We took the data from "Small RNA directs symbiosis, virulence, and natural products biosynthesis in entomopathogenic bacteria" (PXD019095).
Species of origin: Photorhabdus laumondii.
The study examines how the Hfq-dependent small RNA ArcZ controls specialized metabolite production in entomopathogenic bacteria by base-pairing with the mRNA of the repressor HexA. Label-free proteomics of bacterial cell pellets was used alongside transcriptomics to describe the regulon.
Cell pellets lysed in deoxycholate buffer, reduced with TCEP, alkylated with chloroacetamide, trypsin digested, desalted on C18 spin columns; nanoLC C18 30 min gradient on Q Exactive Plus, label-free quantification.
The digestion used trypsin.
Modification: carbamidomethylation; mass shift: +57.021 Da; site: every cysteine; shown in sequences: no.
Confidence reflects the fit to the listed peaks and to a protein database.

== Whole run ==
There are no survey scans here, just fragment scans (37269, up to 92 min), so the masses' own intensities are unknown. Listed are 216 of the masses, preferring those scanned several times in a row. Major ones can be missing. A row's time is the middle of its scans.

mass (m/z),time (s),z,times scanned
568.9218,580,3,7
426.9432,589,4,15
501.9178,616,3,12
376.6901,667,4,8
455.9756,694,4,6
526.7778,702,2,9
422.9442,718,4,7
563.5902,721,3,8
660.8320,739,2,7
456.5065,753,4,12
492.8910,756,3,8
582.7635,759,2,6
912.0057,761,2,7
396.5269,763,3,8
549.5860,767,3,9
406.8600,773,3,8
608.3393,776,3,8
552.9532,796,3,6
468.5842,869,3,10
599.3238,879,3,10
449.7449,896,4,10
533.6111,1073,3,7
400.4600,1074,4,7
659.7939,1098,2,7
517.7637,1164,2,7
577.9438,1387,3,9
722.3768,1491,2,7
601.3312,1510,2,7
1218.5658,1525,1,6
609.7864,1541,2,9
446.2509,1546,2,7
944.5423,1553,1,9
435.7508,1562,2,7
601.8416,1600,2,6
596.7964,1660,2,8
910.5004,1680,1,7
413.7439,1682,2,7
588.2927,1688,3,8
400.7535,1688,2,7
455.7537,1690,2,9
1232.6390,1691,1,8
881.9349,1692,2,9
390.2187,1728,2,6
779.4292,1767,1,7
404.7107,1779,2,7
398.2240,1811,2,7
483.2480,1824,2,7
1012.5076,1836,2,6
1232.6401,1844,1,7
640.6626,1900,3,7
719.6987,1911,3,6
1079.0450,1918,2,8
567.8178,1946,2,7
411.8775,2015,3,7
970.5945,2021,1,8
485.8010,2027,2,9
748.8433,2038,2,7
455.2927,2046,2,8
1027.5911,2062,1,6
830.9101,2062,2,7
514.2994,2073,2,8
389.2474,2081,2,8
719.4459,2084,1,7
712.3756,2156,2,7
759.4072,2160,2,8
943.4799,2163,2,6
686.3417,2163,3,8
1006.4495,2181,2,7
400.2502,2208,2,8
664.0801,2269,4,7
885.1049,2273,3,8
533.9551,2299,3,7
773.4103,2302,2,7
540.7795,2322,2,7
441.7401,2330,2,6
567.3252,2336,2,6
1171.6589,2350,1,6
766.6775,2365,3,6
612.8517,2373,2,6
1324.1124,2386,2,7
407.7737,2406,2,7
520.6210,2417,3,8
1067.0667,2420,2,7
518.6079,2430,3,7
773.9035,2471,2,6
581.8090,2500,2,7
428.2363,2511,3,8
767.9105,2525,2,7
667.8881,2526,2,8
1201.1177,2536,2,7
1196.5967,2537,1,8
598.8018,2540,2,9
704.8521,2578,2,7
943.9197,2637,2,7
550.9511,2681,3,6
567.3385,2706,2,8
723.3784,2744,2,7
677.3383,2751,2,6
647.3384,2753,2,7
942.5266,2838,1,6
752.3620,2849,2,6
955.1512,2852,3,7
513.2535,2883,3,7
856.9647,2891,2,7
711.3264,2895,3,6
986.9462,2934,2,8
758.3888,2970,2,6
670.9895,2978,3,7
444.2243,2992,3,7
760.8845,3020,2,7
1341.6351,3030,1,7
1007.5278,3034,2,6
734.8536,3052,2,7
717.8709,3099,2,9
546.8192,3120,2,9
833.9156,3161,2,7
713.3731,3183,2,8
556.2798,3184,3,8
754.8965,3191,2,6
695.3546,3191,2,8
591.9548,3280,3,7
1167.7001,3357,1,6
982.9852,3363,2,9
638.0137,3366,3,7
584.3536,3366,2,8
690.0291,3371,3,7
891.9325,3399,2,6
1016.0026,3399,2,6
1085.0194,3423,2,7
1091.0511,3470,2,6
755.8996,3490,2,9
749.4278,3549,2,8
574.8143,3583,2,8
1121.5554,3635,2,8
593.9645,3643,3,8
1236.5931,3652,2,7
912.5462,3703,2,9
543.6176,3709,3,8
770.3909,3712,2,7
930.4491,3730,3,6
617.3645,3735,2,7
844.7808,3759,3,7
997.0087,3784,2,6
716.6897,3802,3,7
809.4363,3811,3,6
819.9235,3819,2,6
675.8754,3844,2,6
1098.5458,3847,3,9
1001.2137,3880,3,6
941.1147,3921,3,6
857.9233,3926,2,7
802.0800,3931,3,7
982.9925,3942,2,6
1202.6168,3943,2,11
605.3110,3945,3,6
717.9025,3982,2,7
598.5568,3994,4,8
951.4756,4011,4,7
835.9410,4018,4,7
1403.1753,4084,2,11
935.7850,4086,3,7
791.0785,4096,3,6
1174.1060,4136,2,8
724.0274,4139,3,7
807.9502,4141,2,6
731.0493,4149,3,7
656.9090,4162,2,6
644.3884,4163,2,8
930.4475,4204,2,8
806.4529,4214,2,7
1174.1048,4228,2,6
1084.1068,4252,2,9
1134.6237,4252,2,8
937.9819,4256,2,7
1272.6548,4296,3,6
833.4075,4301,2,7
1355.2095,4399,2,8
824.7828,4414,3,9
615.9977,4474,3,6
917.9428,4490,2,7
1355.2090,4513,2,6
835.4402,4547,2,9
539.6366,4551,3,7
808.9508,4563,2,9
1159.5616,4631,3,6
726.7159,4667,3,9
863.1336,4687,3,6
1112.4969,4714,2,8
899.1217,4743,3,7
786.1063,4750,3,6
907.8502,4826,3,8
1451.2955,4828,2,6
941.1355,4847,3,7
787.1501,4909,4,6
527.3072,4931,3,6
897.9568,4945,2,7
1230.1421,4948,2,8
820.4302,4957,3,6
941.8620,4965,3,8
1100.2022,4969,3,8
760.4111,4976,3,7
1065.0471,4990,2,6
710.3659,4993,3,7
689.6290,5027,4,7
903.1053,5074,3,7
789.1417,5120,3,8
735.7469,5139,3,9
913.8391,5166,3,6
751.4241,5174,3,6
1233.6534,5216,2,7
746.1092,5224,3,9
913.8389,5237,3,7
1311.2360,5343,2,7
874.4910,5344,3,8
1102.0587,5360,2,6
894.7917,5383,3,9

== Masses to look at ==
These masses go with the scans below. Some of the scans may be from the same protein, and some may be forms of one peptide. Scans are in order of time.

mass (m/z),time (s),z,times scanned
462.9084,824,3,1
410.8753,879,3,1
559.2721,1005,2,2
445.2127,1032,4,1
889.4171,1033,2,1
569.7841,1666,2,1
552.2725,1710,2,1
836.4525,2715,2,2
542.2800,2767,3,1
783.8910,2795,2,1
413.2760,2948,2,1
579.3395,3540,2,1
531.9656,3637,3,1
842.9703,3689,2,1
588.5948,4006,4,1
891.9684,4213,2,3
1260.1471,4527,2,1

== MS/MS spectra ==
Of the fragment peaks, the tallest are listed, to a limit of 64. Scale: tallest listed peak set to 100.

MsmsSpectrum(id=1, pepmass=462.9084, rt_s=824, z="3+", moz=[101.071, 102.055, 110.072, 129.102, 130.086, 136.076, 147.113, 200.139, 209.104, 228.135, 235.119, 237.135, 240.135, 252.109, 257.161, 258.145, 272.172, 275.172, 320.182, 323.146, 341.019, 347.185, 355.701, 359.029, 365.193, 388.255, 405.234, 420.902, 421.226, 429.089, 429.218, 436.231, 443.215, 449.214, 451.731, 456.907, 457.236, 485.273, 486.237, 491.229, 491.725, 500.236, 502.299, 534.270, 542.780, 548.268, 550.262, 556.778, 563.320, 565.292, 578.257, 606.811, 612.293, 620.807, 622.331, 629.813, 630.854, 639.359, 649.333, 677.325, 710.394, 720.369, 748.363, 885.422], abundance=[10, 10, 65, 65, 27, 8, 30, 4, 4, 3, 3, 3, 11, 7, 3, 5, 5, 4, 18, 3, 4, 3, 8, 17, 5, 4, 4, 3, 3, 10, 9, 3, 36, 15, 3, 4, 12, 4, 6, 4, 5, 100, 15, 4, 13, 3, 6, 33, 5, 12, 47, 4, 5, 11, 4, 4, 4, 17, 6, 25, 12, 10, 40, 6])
ID: RYEEVAHNLQK (confidence 0.99)
Fragment annotation: y1+ +K 147.113, y2+ +Q 275.172, y3+ +L 388.255, y4+ +N 502.299, y5+ +H 639.359, y6+ +A 710.394, y6++ 355.701, y7++ +V 405.234, b3+ +RYE 449.214, b4+ +E 578.257, b5+ +V 677.325, b6+ +A 748.363, b7+ +H 885.422, b7++ 443.215, b8++ +N 500.236, b9++ +L 556.778, b10++ +Q 620.807, y1-H2O+ 129.102, y1-NH3+ 130.086, y2-H2O+ 257.161, y2-NH3+ 258.145, y4-NH3+ 485.273, y5-NH3+ 622.331, y6-NH3++ 347.185, b8-H2O++ 491.229, b8-NH3++ 491.725, b9-NH3++ 548.268, b10-NH3++ 612.293, a4+ 550.262, a5+ 649.333, a6+ 720.369, precursor-H2O+++ 456.907, precursor-NH3+++ 457.236, int. NL-CO 200.139, int. AH 209.104, int. NL 228.135, int. HN 252.109, int. AHN 323.146, int. HNL 365.193, int. AHNL 436.231, immonium Q 101.071, immonium E 102.055, immonium H 110.072, immonium Y 136.076

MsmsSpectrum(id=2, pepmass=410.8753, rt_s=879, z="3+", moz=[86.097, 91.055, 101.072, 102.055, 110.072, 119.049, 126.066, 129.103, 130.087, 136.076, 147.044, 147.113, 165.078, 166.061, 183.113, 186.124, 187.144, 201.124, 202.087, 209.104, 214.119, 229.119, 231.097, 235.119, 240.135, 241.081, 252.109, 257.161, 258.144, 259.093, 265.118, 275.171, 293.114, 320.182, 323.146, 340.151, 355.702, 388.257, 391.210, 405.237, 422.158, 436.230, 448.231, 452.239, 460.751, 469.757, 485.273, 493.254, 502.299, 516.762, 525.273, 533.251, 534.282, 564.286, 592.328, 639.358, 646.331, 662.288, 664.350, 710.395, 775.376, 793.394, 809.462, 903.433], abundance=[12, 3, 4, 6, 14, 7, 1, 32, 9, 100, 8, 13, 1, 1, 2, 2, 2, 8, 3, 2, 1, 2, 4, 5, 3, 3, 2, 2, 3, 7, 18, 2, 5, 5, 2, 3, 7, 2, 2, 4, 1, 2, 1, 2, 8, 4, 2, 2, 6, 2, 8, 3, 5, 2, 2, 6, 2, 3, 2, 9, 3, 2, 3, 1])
Compared with scan 1, this peptide measures about 156.10 Da lighter. Shared peaks include scan 1's y1+, y2+, y3+, y4+, y5+, y6+, y6++ and y7++. Moved by the same mass: scan 1's b3+ to 293.114 (b2+ here), b4+ to 422.158 (b3+ here).
ID: YEEVAHNLQK (confidence 0.99)
Fragment annotation: y1+ +K 147.113, y2+ +Q 275.171, y3+ +L 388.257, y4+ +N 502.299, y5+ +H 639.358, y5++ 320.182, y6+ +A 710.395, y6++ 355.702, y7+ +V 809.462, y7++ 405.237, y8++ +E 469.757, y9++ +E 534.282, b2+ +YE 293.114, b3+ +E 422.158, y1-H2O+ 129.103, y1-NH3+ 130.087, y2-H2O+ 257.161, y2-NH3+ 258.144, y4-NH3+ 485.273, y8-H2O++ 460.751, y9-H2O++ 525.273, a2+ 265.118, int. EV-CO 201.124, int. AH 209.104, int. EV 229.119, int. EE-CO 231.097, int. EE-H2O 241.081, int. HN 252.109, int. EE 259.093, int. AHN 323.146, int. AHNL 436.230, int. HNLQ 493.254, immonium L/I 86.097, immonium Q 101.072, immonium E 102.055, immonium H 110.072, immonium Y 136.076

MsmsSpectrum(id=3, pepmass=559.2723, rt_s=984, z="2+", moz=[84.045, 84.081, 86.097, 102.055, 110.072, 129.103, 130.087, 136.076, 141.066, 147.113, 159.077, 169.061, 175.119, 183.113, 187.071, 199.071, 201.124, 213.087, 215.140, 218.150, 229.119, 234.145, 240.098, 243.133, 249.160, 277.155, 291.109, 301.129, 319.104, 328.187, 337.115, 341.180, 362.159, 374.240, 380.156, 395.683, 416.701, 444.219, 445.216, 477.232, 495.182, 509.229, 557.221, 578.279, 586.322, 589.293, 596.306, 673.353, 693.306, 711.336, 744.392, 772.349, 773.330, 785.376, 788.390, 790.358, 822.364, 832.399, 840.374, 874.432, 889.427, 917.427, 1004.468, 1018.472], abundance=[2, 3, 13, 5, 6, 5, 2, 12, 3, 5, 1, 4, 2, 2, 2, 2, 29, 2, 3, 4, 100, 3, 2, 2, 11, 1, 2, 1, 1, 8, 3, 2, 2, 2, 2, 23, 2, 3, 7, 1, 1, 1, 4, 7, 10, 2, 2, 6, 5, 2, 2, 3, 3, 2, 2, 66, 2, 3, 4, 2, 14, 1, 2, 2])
ID: VEVPDTNESK (confidence 0.99)
Fragment annotation: y1+ +K 147.113, y2+ +S 234.145, y4+ +NE 477.232, y5+ +T 578.279, y6+ +D 693.306, y7+ +P 790.358, y7++ 395.683, y8+ +V 889.427, y8++ 445.216, y9+ +E 1018.472, b2+ +VE 229.119, b3+ +V 328.187, y1-H2O+ 129.103, y1-NH3+ 130.087, y7-H2O+ 772.349, y7-NH3+ 773.330, a2+ 201.124, int. PD 213.087, int. PDTNE 557.221, immonium E-H2O 84.045, immonium K-NH3 84.081, immonium E 102.055

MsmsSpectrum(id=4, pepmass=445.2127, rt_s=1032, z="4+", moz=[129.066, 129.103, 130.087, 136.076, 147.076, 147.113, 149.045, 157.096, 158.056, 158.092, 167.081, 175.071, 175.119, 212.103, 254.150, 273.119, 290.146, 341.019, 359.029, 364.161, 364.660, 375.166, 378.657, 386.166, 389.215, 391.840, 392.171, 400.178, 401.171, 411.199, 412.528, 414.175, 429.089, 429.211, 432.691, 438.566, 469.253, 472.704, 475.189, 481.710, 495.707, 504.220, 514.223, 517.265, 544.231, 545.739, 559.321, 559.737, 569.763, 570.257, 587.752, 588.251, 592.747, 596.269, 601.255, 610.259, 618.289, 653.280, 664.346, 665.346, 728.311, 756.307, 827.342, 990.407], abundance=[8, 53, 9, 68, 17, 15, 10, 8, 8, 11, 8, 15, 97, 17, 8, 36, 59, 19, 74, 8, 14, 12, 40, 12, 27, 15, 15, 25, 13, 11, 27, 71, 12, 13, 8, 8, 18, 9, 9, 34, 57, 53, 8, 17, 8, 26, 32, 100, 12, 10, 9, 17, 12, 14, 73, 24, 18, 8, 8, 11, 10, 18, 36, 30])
ID: SSYHSGHAYQTLGVDR (confidence 0.99)
Fragment annotation: y1+ +R 175.119, y2+ +D 290.146, y3+ +V 389.215, y5+ +LG 559.321, b2+ +SS 175.071, b4+ +YH 475.189, b7+ +SGH 756.307, b7++ 378.657, b8+ +A 827.342, b8++ 414.175, b9+ +Y 990.407, b9++ 495.707, b10++ +Q 559.737, b11++ +T 610.259, y1-NH3+ 158.092, y2-NH3+ 273.119, y4-NH3+ 429.211, a2+ 147.076, a7+ 728.311, int. GV-CO 129.103, int. GV 157.096, immonium Y 136.076

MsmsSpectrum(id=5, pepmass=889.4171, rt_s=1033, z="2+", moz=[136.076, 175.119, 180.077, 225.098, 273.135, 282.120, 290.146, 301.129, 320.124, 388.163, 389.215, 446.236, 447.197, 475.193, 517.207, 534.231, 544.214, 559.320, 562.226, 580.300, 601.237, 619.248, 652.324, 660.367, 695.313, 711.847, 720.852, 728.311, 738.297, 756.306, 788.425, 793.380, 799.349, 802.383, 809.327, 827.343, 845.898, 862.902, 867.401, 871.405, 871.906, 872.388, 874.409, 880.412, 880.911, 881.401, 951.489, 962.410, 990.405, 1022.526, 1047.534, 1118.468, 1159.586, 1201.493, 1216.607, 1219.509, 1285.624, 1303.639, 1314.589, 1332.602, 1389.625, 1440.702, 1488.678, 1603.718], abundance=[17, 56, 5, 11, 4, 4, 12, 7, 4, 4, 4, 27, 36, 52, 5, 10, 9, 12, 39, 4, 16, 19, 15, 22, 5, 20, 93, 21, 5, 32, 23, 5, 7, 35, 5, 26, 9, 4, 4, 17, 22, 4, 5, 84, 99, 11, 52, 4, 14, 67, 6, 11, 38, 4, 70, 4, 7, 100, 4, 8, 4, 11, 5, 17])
The same neutral mass as scan 4, in a different charge state and at about the same time. Recurring here: scan 4's b4+, b7+, b8+, b9+, y1+, y2+, y3+ and y5+.
ID: SSYHSGHAYQTLGVDR (confidence 0.99)
Fragment annotation: y1+ +R 175.119, y2+ +D 290.146, y3+ +V 389.215, y4+ +G 446.236, y5+ +L 559.320, y6+ +T 660.367, y7+ +Q 788.425, y8+ +Y 951.489, y9+ +A 1022.526, y10+ +H 1159.586, y10++ 580.300, y11+ +G 1216.607, y12+ +S 1303.639, y12++ 652.324, y13+ +H 1440.702, y13++ 720.852, y15++ +SY 845.898, b4+ 475.193, b5+ +S 562.226, b6+ +G 619.248, b7+ +H 756.306, b8+ +A 827.343, b9+ +Y 990.405, b10+ +Q 1118.468, b11+ +T 1219.509, b12+ +L 1332.602, b13+ +G 1389.625, b13++ 695.313, b14+ +V 1488.678, b15+ +D 1603.718, y12-H2O+ 1285.624, y13-H2O++ 711.847, b3-H2O+ 320.124, b5-H2O+ 544.214, b6-H2O+ 601.237, b7-H2O+ 738.297, b8-H2O+ 809.327, b11-H2O+ 1201.493, b12-H2O+ 1314.589, a4+ 447.197, a5+ 534.231, a7+ 728.311, a8+ 799.349, a9+ 962.410, precursor-H2O++ 880.412, precursor-NH3++ 880.911, int. HS 225.098, int. YH-CO 273.135, int. HSG 282.120, int. YH 301.129, int. SYH 388.163, immonium Y 136.076, precursor-NH3++ 13C 881.401

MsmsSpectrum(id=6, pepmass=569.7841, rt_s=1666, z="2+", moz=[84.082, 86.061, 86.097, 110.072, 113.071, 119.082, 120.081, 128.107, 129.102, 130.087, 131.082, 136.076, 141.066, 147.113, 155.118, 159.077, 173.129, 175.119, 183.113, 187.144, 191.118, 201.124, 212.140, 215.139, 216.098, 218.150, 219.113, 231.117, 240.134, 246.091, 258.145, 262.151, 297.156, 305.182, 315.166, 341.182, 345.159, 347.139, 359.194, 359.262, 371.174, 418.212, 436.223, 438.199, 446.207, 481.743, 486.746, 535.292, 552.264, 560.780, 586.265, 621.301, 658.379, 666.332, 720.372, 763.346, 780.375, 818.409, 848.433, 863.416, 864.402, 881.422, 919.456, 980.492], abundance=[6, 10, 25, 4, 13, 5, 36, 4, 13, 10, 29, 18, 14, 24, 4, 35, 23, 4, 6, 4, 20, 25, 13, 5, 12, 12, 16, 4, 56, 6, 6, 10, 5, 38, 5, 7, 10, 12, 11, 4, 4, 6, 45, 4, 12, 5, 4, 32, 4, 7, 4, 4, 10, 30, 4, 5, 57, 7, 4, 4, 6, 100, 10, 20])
ID: GTVTNMVMSAK (confidence 0.99)
Fragment annotation: y1+ +K 147.113, y2+ +A 218.150, y3+ +S 305.182, y4+ +M 436.223, y5+ +V 535.292, y6+ +M 666.332, y7+ +N 780.375, y8+ +T 881.422, y9+ +V 980.492, b2+ +GT 159.077, b3+ +V 258.145, b4+ +T 359.194, y1-H2O+ 129.102, y1-NH3+ 130.087, y2-NH3+ 201.124, y4-H2O+ 418.212, y7-NH3+ 763.346, y8-H2O+ 863.416, y8-NH3+ 864.402, y9-H2O++ 481.743, b2-H2O+ 141.066, b3-H2O+ 240.134, b4-H2O+ 341.182, b6-H2O+ 586.265, a2+ 131.082, precursor-H2O++ 560.780, int. TN 216.098, int. MV 231.117, int. NM 246.091, int. VTN-H2O 297.156, int. VTN 315.166, int. NMV 345.159, int. TNM 347.139, int. VTNM 446.207, immonium K-NH3 84.082

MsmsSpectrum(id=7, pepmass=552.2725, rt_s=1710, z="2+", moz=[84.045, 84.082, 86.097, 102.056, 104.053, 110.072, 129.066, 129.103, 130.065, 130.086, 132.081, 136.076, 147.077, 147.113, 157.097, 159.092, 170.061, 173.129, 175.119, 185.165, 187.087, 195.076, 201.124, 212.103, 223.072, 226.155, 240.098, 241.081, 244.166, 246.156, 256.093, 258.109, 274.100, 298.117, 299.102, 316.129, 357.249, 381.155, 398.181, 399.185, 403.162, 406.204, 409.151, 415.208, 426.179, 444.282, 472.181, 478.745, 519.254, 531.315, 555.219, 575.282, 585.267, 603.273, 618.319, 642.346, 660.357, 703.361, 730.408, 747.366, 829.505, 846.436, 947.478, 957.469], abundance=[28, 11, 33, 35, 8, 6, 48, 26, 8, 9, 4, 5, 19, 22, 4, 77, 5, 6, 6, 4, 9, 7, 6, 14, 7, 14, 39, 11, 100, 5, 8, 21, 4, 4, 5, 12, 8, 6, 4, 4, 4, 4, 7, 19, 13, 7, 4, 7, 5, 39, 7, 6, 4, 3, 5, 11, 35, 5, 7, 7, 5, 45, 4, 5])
ID: EQWESSLPK (confidence 0.99)
Fragment annotation: y1+ +K 147.113, y2+ +P 244.166, y3+ +L 357.249, y4+ +S 444.282, y5+ +S 531.315, y6+ +E 660.357, y7+ +W 846.436, b2+ +EQ 258.109, y1-H2O+ 129.103, y1-NH3+ 130.086, y2-H2O+ 226.155, y6-H2O+ 642.346, y7-NH3++ 415.208, y8-H2O++ 478.745, b2-H2O+ 240.098, b2-NH3+ 241.081, b3-H2O+ 426.179, b4-H2O+ 555.219, a1+ 102.056, int. SL-CO 173.129, int. SL 201.124, int. WE-H2O 298.117, int. WE 316.129, int. WES 403.162, immonium E-H2O 84.045, immonium K-NH3 84.082, immonium L/I 86.097, immonium W 159.092

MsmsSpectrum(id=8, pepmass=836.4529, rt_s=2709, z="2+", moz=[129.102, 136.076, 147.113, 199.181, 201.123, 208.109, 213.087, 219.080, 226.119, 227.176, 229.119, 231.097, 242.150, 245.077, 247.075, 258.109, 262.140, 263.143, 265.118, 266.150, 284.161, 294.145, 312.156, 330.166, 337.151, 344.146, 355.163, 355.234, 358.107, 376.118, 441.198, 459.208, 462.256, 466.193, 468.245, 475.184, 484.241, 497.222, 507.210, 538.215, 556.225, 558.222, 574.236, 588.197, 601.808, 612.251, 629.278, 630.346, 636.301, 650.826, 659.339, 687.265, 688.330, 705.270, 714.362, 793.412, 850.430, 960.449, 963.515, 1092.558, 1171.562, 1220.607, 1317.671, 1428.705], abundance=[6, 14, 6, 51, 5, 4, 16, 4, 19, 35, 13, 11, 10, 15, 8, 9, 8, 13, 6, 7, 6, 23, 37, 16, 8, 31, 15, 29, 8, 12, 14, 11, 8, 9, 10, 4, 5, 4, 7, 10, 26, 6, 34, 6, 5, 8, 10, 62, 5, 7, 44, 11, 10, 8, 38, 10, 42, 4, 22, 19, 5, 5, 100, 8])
ID: IIQPQELGYPASLDK (confidence 0.99)
Fragment annotation: y1+ +K 147.113, y2+ +D 262.140, y4+ +SL 462.256, y6+ +PA 630.346, y7+ +Y 793.412, y8+ +G 850.430, y9+ +L 963.515, y10+ +E 1092.558, y11+ +Q 1220.607, y12+ +P 1317.671, y12++ 659.339, b2+ +II 227.176, b3+ +Q 355.234, y1-H2O+ 129.102, y11-H2O++ 601.808, y12-NH3++ 650.826, y13-NH3+ 1428.705, y13-H2O++ 714.362, a2+ 199.181, int. SL 201.123, int. QP 226.119, int. LD 229.119, int. IQ 242.150, int. QE 258.109, int. PQE-H2O 337.151, int. PQE 355.163, int. PQEL 468.245, int. PASLD 484.241, int. PQELGY 688.330, immonium Y 136.076

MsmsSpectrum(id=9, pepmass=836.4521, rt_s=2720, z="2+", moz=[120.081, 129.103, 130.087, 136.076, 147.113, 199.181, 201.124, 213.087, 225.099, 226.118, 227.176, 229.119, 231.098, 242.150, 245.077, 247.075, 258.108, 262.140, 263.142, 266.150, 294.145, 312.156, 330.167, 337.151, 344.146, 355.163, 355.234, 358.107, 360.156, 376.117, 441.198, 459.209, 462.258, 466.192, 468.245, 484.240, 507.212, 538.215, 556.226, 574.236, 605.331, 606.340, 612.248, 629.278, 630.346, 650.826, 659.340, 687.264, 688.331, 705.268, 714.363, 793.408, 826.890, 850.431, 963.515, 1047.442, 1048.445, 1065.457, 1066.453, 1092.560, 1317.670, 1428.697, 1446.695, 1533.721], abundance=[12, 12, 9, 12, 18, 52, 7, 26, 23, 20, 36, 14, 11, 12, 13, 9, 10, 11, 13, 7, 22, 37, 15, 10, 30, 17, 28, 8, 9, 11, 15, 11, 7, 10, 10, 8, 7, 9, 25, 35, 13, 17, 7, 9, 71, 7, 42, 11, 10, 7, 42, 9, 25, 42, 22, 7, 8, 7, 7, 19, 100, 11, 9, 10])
The same precursor as scan 8 and at about the same time. The peaks in common include that scan's y4+, y6+, y7+, y8+, y9+, y10+, y12+ and y12++.
ID: IIQPQELGYPASLDK (confidence 0.99)
Fragment annotation: y1+ +K 147.113, y2+ +D 262.140, y4+ +SL 462.258, y6+ +PA 630.346, y7+ +Y 793.408, y8+ +G 850.431, y9+ +L 963.515, y10+ +E 1092.560, y12+ +PQ 1317.670, y12++ 659.340, b2+ +II 227.176, b3+ +Q 355.234, y1-H2O+ 129.103, y1-NH3+ 130.087, y12-NH3++ 650.826, y13-NH3+ 1428.697, y13-H2O++ 714.363, a2+ 199.181, int. SL 201.124, int. QP 226.118, int. LD 229.119, int. IQ 242.150, int. QE 258.108, int. PQE-H2O 337.151, int. PQE 355.163, int. PQEL 468.245, int. PASLD 484.240, int. PQELGY 688.331, immonium Y 136.076

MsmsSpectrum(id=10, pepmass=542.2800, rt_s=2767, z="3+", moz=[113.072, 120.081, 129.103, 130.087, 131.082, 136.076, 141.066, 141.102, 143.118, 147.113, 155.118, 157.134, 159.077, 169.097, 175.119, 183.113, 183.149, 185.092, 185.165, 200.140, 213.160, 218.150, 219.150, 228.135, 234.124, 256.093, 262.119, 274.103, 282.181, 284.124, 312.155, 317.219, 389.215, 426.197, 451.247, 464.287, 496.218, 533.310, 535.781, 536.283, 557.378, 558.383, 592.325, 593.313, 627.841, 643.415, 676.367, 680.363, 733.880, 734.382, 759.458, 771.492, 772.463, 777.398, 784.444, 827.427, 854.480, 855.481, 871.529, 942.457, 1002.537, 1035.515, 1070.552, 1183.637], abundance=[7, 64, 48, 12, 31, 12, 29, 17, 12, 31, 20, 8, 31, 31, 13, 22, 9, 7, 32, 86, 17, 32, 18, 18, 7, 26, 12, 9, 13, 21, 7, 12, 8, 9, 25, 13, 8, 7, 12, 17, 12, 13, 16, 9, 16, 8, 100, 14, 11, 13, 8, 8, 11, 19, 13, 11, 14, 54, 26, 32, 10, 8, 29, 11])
ID: ASDPAIKDFSEFVAK (confidence 0.99)
Fragment annotation: y1+ +K 147.113, y2+ +A 218.150, y3+ +V 317.219, y4+ +F 464.287, y6+ +SE 680.363, y7+ +F 827.427, y8+ +D 942.457, y9+ +K 1070.552, y9++ 535.781, y10+ +I 1183.637, y10++ 592.325, y11++ +A 627.841, y12++ +P 676.367, y12+++ 451.247, y13++ +D 733.880, y14++ +S 777.398, b2+ +AS 159.077, b3+ +D 274.103, y1-H2O+ 129.103, y1-NH3+ 130.087, y2-H2O+ 200.140, b2-H2O+ 141.066, b3-H2O+ 256.093, a2+ 131.082, int. PA-CO 141.102, int. PA 169.097, int. PAI 282.181, int. DPA 284.124, immonium F 120.081, y13++ 13C 734.382

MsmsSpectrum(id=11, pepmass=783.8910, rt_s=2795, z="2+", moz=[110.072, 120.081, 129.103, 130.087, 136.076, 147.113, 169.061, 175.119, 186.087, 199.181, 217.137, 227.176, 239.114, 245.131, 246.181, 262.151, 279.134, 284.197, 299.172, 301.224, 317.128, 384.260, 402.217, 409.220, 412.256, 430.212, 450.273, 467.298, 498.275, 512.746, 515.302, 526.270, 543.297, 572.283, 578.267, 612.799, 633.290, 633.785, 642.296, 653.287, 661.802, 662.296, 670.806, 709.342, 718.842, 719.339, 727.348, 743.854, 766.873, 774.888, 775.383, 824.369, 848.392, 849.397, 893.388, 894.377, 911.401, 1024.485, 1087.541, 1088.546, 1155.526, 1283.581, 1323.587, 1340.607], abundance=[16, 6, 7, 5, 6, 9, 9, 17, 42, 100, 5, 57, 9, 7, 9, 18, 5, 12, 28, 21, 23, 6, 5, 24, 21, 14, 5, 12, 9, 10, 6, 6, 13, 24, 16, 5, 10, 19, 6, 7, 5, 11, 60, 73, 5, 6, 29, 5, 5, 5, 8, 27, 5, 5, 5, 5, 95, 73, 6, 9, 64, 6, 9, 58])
ID: no peptide assigned

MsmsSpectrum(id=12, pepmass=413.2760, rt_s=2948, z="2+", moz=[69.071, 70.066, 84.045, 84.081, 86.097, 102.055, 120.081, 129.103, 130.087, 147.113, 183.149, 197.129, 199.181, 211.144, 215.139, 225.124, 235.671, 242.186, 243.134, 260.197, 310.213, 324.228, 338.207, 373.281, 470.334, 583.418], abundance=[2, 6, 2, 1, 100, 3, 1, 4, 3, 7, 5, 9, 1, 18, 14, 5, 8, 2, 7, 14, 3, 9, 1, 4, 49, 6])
ID: ELIPLIK (confidence 0.99)
Fragment annotation: y1+ +K 147.113, y2+ +I 260.197, y3+ +L 373.281, y4+ +P 470.334, y4++ 235.671, y5+ +I 583.418, b2+ +EL 243.134, y1-H2O+ 129.103, y1-NH3+ 130.087, y2-H2O+ 242.186, b2-H2O+ 225.124, b3-H2O+ 338.207, a1+ 102.055, a2+ 215.139, int. IP-CO 183.149, int. IP 211.144, int. LIP 324.228, immonium P 70.066, immonium E-H2O 84.045, immonium K-NH3 84.081, immonium L/I 86.097

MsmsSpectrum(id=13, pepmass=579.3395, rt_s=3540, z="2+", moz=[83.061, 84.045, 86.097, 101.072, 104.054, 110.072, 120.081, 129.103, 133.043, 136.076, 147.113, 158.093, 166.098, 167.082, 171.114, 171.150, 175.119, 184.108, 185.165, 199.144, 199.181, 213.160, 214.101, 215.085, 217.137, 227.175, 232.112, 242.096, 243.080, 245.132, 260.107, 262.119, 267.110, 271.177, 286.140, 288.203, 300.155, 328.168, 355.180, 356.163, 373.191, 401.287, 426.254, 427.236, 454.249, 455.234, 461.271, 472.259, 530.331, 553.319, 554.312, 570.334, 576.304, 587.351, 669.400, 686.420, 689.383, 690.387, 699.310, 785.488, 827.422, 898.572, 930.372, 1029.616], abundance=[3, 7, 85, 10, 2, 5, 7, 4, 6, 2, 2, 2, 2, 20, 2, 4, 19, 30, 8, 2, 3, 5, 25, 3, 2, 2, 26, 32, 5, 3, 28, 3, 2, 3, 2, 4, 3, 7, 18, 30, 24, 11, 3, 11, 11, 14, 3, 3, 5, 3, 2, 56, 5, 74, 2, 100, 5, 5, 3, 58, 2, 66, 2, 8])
ID: QMLVVGELLR (confidence 0.99)
Fragment annotation: y1+ +R 175.119, y2+ +L 288.203, y3+ +L 401.287, y4+ +E 530.331, y5+ +G 587.351, y6+ +V 686.420, y7+ +V 785.488, y8+ +L 898.572, y9+ +M 1029.616, b2+ +QM 260.107, b3+ +L 373.191, b4+ +V 472.259, y1-NH3+ 158.093, y2-NH3+ 271.177, y6-NH3+ 669.400, b2-H2O+ 242.096, b2-NH3+ 243.080, b3-H2O+ 355.180, b3-NH3+ 356.163, b4-H2O+ 454.249, b4-NH3+ 455.234, b5-H2O+ 553.319, a1+ 101.072, a2+ 232.112, precursor-H2O++ 570.334, int. VV-CO 171.150, int. LV-CO 185.165, int. VV 199.144, int. LL-CO 199.181, int. LV 213.160, int. ML-CO 217.137, int. LL 227.175, int. ML 245.132, int. VGE 286.140, int. GEL 300.155, immonium E-H2O 84.045, immonium L/I 86.097, immonium M 104.054

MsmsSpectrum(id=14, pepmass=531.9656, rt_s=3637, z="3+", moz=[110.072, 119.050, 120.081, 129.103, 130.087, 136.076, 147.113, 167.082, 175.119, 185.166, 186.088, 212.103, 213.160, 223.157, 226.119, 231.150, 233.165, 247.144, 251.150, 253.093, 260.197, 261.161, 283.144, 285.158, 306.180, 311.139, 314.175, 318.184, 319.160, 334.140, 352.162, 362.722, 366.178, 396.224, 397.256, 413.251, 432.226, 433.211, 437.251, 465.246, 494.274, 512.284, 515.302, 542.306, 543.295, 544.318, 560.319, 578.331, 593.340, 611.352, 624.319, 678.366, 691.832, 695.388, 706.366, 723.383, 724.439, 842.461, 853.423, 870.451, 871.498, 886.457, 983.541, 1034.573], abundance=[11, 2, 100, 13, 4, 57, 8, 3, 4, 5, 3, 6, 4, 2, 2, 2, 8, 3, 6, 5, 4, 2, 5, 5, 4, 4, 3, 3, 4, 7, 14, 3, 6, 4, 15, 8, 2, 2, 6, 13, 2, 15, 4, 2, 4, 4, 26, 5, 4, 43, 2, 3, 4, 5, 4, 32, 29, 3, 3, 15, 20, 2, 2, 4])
ID: KNAVFYFIVDHLK (confidence 0.99)
Fragment annotation: y1+ +K 147.113, y2+ +L 260.197, y3+ +H 397.256, y4+ +D 512.284, y5+ +V 611.352, y5++ 306.180, y6+ +I 724.439, y6++ 362.722, y7+ +F 871.498, y8+ +Y 1034.573, b4+ 413.251, b5+ +F 560.319, b6+ +Y 723.383, b7+ +F 870.451, b8+ +I 983.541, y1-H2O+ 129.103, y1-NH3+ 130.087, y4-H2O+ 494.274, y5-H2O+ 593.340, b2-NH3+ 226.119, b4-NH3+ 396.224, b5-H2O+ 542.306, b5-NH3+ 543.295, b7-NH3+ 853.423, a6+ 695.388, a7+ 842.461, int. IV-CO 185.166, int. NA 186.088, int. IV 213.160, int. HL-CO 223.157, int. FI-CO 233.165, int. VF 247.144, int. HL 251.150, int. DH 253.093, int. FI 261.161, int. FY-CO 283.144, int. NAV 285.158, int. FY 311.139, int. AVF 318.184, int. VDH 352.162, int. DHL 366.178, int. NAVF 432.226, int. IVDH 465.246, immonium H 110.072, immonium F 120.081, immonium Y 136.076

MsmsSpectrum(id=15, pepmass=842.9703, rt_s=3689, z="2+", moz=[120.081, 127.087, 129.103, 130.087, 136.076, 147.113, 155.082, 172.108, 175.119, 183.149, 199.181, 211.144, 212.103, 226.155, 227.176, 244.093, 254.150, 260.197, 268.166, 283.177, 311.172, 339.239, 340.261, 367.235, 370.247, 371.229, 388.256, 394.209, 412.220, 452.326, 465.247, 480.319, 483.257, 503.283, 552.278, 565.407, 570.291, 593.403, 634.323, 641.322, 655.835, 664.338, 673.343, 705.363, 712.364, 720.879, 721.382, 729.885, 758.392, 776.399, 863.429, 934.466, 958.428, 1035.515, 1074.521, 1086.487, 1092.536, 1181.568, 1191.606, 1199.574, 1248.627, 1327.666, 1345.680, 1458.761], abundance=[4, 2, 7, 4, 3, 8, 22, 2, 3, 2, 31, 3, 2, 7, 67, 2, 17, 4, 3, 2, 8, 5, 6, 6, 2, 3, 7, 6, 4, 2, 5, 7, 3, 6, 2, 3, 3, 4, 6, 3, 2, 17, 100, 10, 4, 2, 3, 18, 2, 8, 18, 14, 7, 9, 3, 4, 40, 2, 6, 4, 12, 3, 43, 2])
ID: LLLPGVGTASAAMDQLK (confidence 0.99)
Fragment annotation: y1+ +K 147.113, y2+ +L 260.197, y3+ +Q 388.256, y4+ +D 503.283, y5+ +M 634.323, y6+ +A 705.363, y7+ +A 776.399, y8+ +S 863.429, y9+ +A 934.466, y10+ +T 1035.515, y11+ +G 1092.536, y12+ +V 1191.606, y13+ +G 1248.627, y14+ +P 1345.680, y14++ 673.343, y15+ +L 1458.761, y15++ 729.885, b2+ +LL 227.176, b3+ +L 340.261, b6+ +PGV 593.403, y1-H2O+ 129.103, y1-NH3+ 130.087, y3-H2O+ 370.247, y3-NH3+ 371.229, y7-H2O+ 758.392, y11-H2O+ 1074.521, y14-H2O+ 1327.666, y14-H2O++ 664.338, y15-H2O++ 720.879, a2+ 199.181, a6+ 565.407, int. PG-CO 127.087, int. PG 155.082, int. LP-CO 183.149, int. LP 211.144, int. DQ 244.093, int. PGV 254.150, int. LPG 268.166, int. PGVG 311.172, int. LPGV 367.235, int. PGVGT 412.220, int. PGVGTA 483.257, y15-H2O++ 13C 721.382

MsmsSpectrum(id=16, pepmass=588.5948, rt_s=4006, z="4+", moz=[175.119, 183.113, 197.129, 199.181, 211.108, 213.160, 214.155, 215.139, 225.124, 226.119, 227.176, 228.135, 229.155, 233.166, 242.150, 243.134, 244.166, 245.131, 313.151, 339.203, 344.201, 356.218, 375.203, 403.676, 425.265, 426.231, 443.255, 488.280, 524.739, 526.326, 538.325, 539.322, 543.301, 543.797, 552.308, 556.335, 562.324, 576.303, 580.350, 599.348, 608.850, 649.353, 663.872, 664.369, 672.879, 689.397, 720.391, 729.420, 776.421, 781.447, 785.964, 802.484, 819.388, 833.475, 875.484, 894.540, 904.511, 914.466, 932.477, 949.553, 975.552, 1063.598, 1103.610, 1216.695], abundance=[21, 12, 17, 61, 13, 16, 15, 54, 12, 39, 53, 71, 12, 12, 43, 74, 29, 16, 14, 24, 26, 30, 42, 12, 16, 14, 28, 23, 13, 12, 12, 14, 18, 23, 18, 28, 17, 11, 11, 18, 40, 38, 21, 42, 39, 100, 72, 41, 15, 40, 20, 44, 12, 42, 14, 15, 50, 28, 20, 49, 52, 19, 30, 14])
ID: LEILSPQILQLQAAIASHHIR (confidence 0.99)
Fragment annotation: y1+ +R 175.119, y3+ +HI 425.265, y4+ +H 562.324, y5+ +S 649.353, y6+ +A 720.391, y7+ +I 833.475, y8+ +A 904.511, y9+ +A 975.552, y9++ 488.280, y10+ +Q 1103.610, y10++ 552.308, y11+ +L 1216.695, y11++ 608.850, y12++ +Q 672.879, y13++ +L 729.420, y14++ +I 785.964, y16+++ +PQ 599.348, b2+ +LE 243.134, b3+ +I 356.218, b5+ +LS 556.335, b7+ +PQ 781.447, y10-H2O++ 543.301, y10-NH3++ 543.797, y12-H2O++ 663.872, y12-NH3++ 664.369, b2-H2O+ 225.124, b5-H2O+ 538.325, a2+ 215.139, int. IL-CO 199.181, int. QI-CO 214.155, int. PQ 226.119, int. IL 227.176, int. QI 242.150, int. SPQ 313.151, int. PQI 339.203, int. LSPQ 426.231, int. EILS 443.255, int. PQILQ 580.350

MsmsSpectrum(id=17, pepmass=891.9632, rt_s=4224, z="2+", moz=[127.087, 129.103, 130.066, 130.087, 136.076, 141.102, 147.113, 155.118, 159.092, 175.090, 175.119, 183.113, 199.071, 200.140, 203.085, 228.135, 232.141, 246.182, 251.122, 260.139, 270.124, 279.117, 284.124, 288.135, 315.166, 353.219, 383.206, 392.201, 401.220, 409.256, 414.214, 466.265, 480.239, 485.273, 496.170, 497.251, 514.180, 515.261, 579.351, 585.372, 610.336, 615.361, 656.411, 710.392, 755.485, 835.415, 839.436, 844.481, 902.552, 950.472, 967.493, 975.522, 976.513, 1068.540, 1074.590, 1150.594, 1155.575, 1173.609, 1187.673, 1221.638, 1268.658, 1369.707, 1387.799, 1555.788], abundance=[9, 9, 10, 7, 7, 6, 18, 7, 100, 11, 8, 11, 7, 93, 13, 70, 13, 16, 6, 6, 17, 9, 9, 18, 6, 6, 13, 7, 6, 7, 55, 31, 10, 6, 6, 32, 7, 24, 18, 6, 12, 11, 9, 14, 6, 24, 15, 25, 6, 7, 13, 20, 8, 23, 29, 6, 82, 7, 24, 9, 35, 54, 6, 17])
ID: NLWTISTQEMLGYVK (confidence 0.99)
Fragment annotation: y1+ +K 147.113, y2+ +V 246.182, y4+ +GY 466.265, y5+ +L 579.351, y6+ +M 710.392, y7+ +E 839.436, y8+ +Q 967.493, y9+ +T 1068.540, y10+ +S 1155.575, y11+ +I 1268.658, y12+ +T 1369.707, y13+ +W 1555.788, b2+ +NL 228.135, b3+ +W 414.214, b4+ +T 515.261, y1-H2O+ 129.103, y1-NH3+ 130.087, y8-NH3+ 950.472, b4-H2O+ 497.251, b5-H2O+ 610.336, a2+ 200.140, int. WT-CO 260.139, int. WT-H2O 270.124, int. WT 288.135, int. LWT-H2O 383.206, int. LWT 401.220, immonium Y 136.076, immonium W 159.092
Probably co-isolated: FMLAVATTLPGFQQMK (2+, m/z 891.97): b2+ 279.117, b3+ 392.201, y7+ 835.415, y10+ 1150.594, y11+ 1221.638

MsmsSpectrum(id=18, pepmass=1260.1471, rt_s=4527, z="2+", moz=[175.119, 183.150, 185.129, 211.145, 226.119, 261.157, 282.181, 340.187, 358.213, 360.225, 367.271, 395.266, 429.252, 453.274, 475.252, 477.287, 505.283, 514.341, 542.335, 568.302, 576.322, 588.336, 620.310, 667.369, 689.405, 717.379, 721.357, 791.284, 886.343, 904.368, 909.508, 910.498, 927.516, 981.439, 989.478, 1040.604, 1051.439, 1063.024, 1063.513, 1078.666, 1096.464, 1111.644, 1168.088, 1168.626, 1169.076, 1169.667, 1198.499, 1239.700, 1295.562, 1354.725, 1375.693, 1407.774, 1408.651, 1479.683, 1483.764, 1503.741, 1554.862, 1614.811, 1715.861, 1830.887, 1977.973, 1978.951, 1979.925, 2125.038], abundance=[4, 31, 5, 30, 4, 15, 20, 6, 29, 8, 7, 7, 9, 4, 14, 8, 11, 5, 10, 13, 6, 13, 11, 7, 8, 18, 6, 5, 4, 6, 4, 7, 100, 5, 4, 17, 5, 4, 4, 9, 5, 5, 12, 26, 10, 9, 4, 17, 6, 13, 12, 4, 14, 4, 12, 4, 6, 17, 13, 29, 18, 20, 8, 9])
ID: unassigned

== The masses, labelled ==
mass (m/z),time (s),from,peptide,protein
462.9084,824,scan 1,RYEEVAHNLQK,rlmM
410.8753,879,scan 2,YEEVAHNLQK,rlmM
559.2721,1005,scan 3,VEVPDTNESK,rlmM
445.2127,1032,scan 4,SSYHSGHAYQTLGVDR,Sulfatase-like hydrolase/transferase (A0A6L9JM76)
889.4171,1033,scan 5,SSYHSGHAYQTLGVDR,Sulfatase-like hydrolase/transferase (A0A6L9JM76)
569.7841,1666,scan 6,GTVTNMVMSAK,Sulfatase-like hydrolase/transferase (A0A6L9JM76)
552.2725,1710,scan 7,EQWESSLPK,Sulfatase-like hydrolase/transferase (A0A6L9JM76)
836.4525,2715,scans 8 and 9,IIQPQELGYPASLDK,Sulfatase-like hydrolase/transferase (A0A6L9JM76)
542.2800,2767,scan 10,ASDPAIKDFSEFVAK,Sulfatase-like hydrolase/transferase (A0A6L9JM76)
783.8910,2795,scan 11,no label,-
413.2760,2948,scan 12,ELIPLIK,hisH
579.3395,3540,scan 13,QMLVVGELLR,rlmM
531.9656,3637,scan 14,KNAVFYFIVDHLK,Sulfatase-like hydrolase/transferase (A0A6L9JM76)
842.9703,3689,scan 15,LLLPGVGTASAAMDQLK,hisH
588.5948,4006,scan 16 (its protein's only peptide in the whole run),LEILSPQILQLQAAIASHHIR,AAA family ATPase (A0A6L9JMI0) (rests on one peptide)
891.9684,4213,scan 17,NLWTISTQEMLGYVK,Sulfatase-like hydrolase/transferase (A0A6L9JM76)
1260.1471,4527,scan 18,no label,-

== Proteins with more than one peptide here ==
- Scans 1, 2, 3 and 13: 4 peptides of Ribosomal RNA large subunit methyltransferase M (rlmM, Q7N8R4). These scans cover residues 69-78, 105-114 and 312-322 of its 366 residues.
- Scans 4, 5, 6, 7, 8, 9, 10, 14 and 17: 7 peptides of Sulfatase-like hydrolase/transferase (GPY51_16765, A0A6L9JM76). These scans cover residues 159-167, 170-180, 285-297, 320-365 and 421-435 of its 549 residues.
- Scans 12 and 15: 2 peptides of Imidazole glycerol phosphate synthase subunit HisH (hisH, Q7N6I3). These scans cover residues 42-58 and 61-67 of its 201 residues.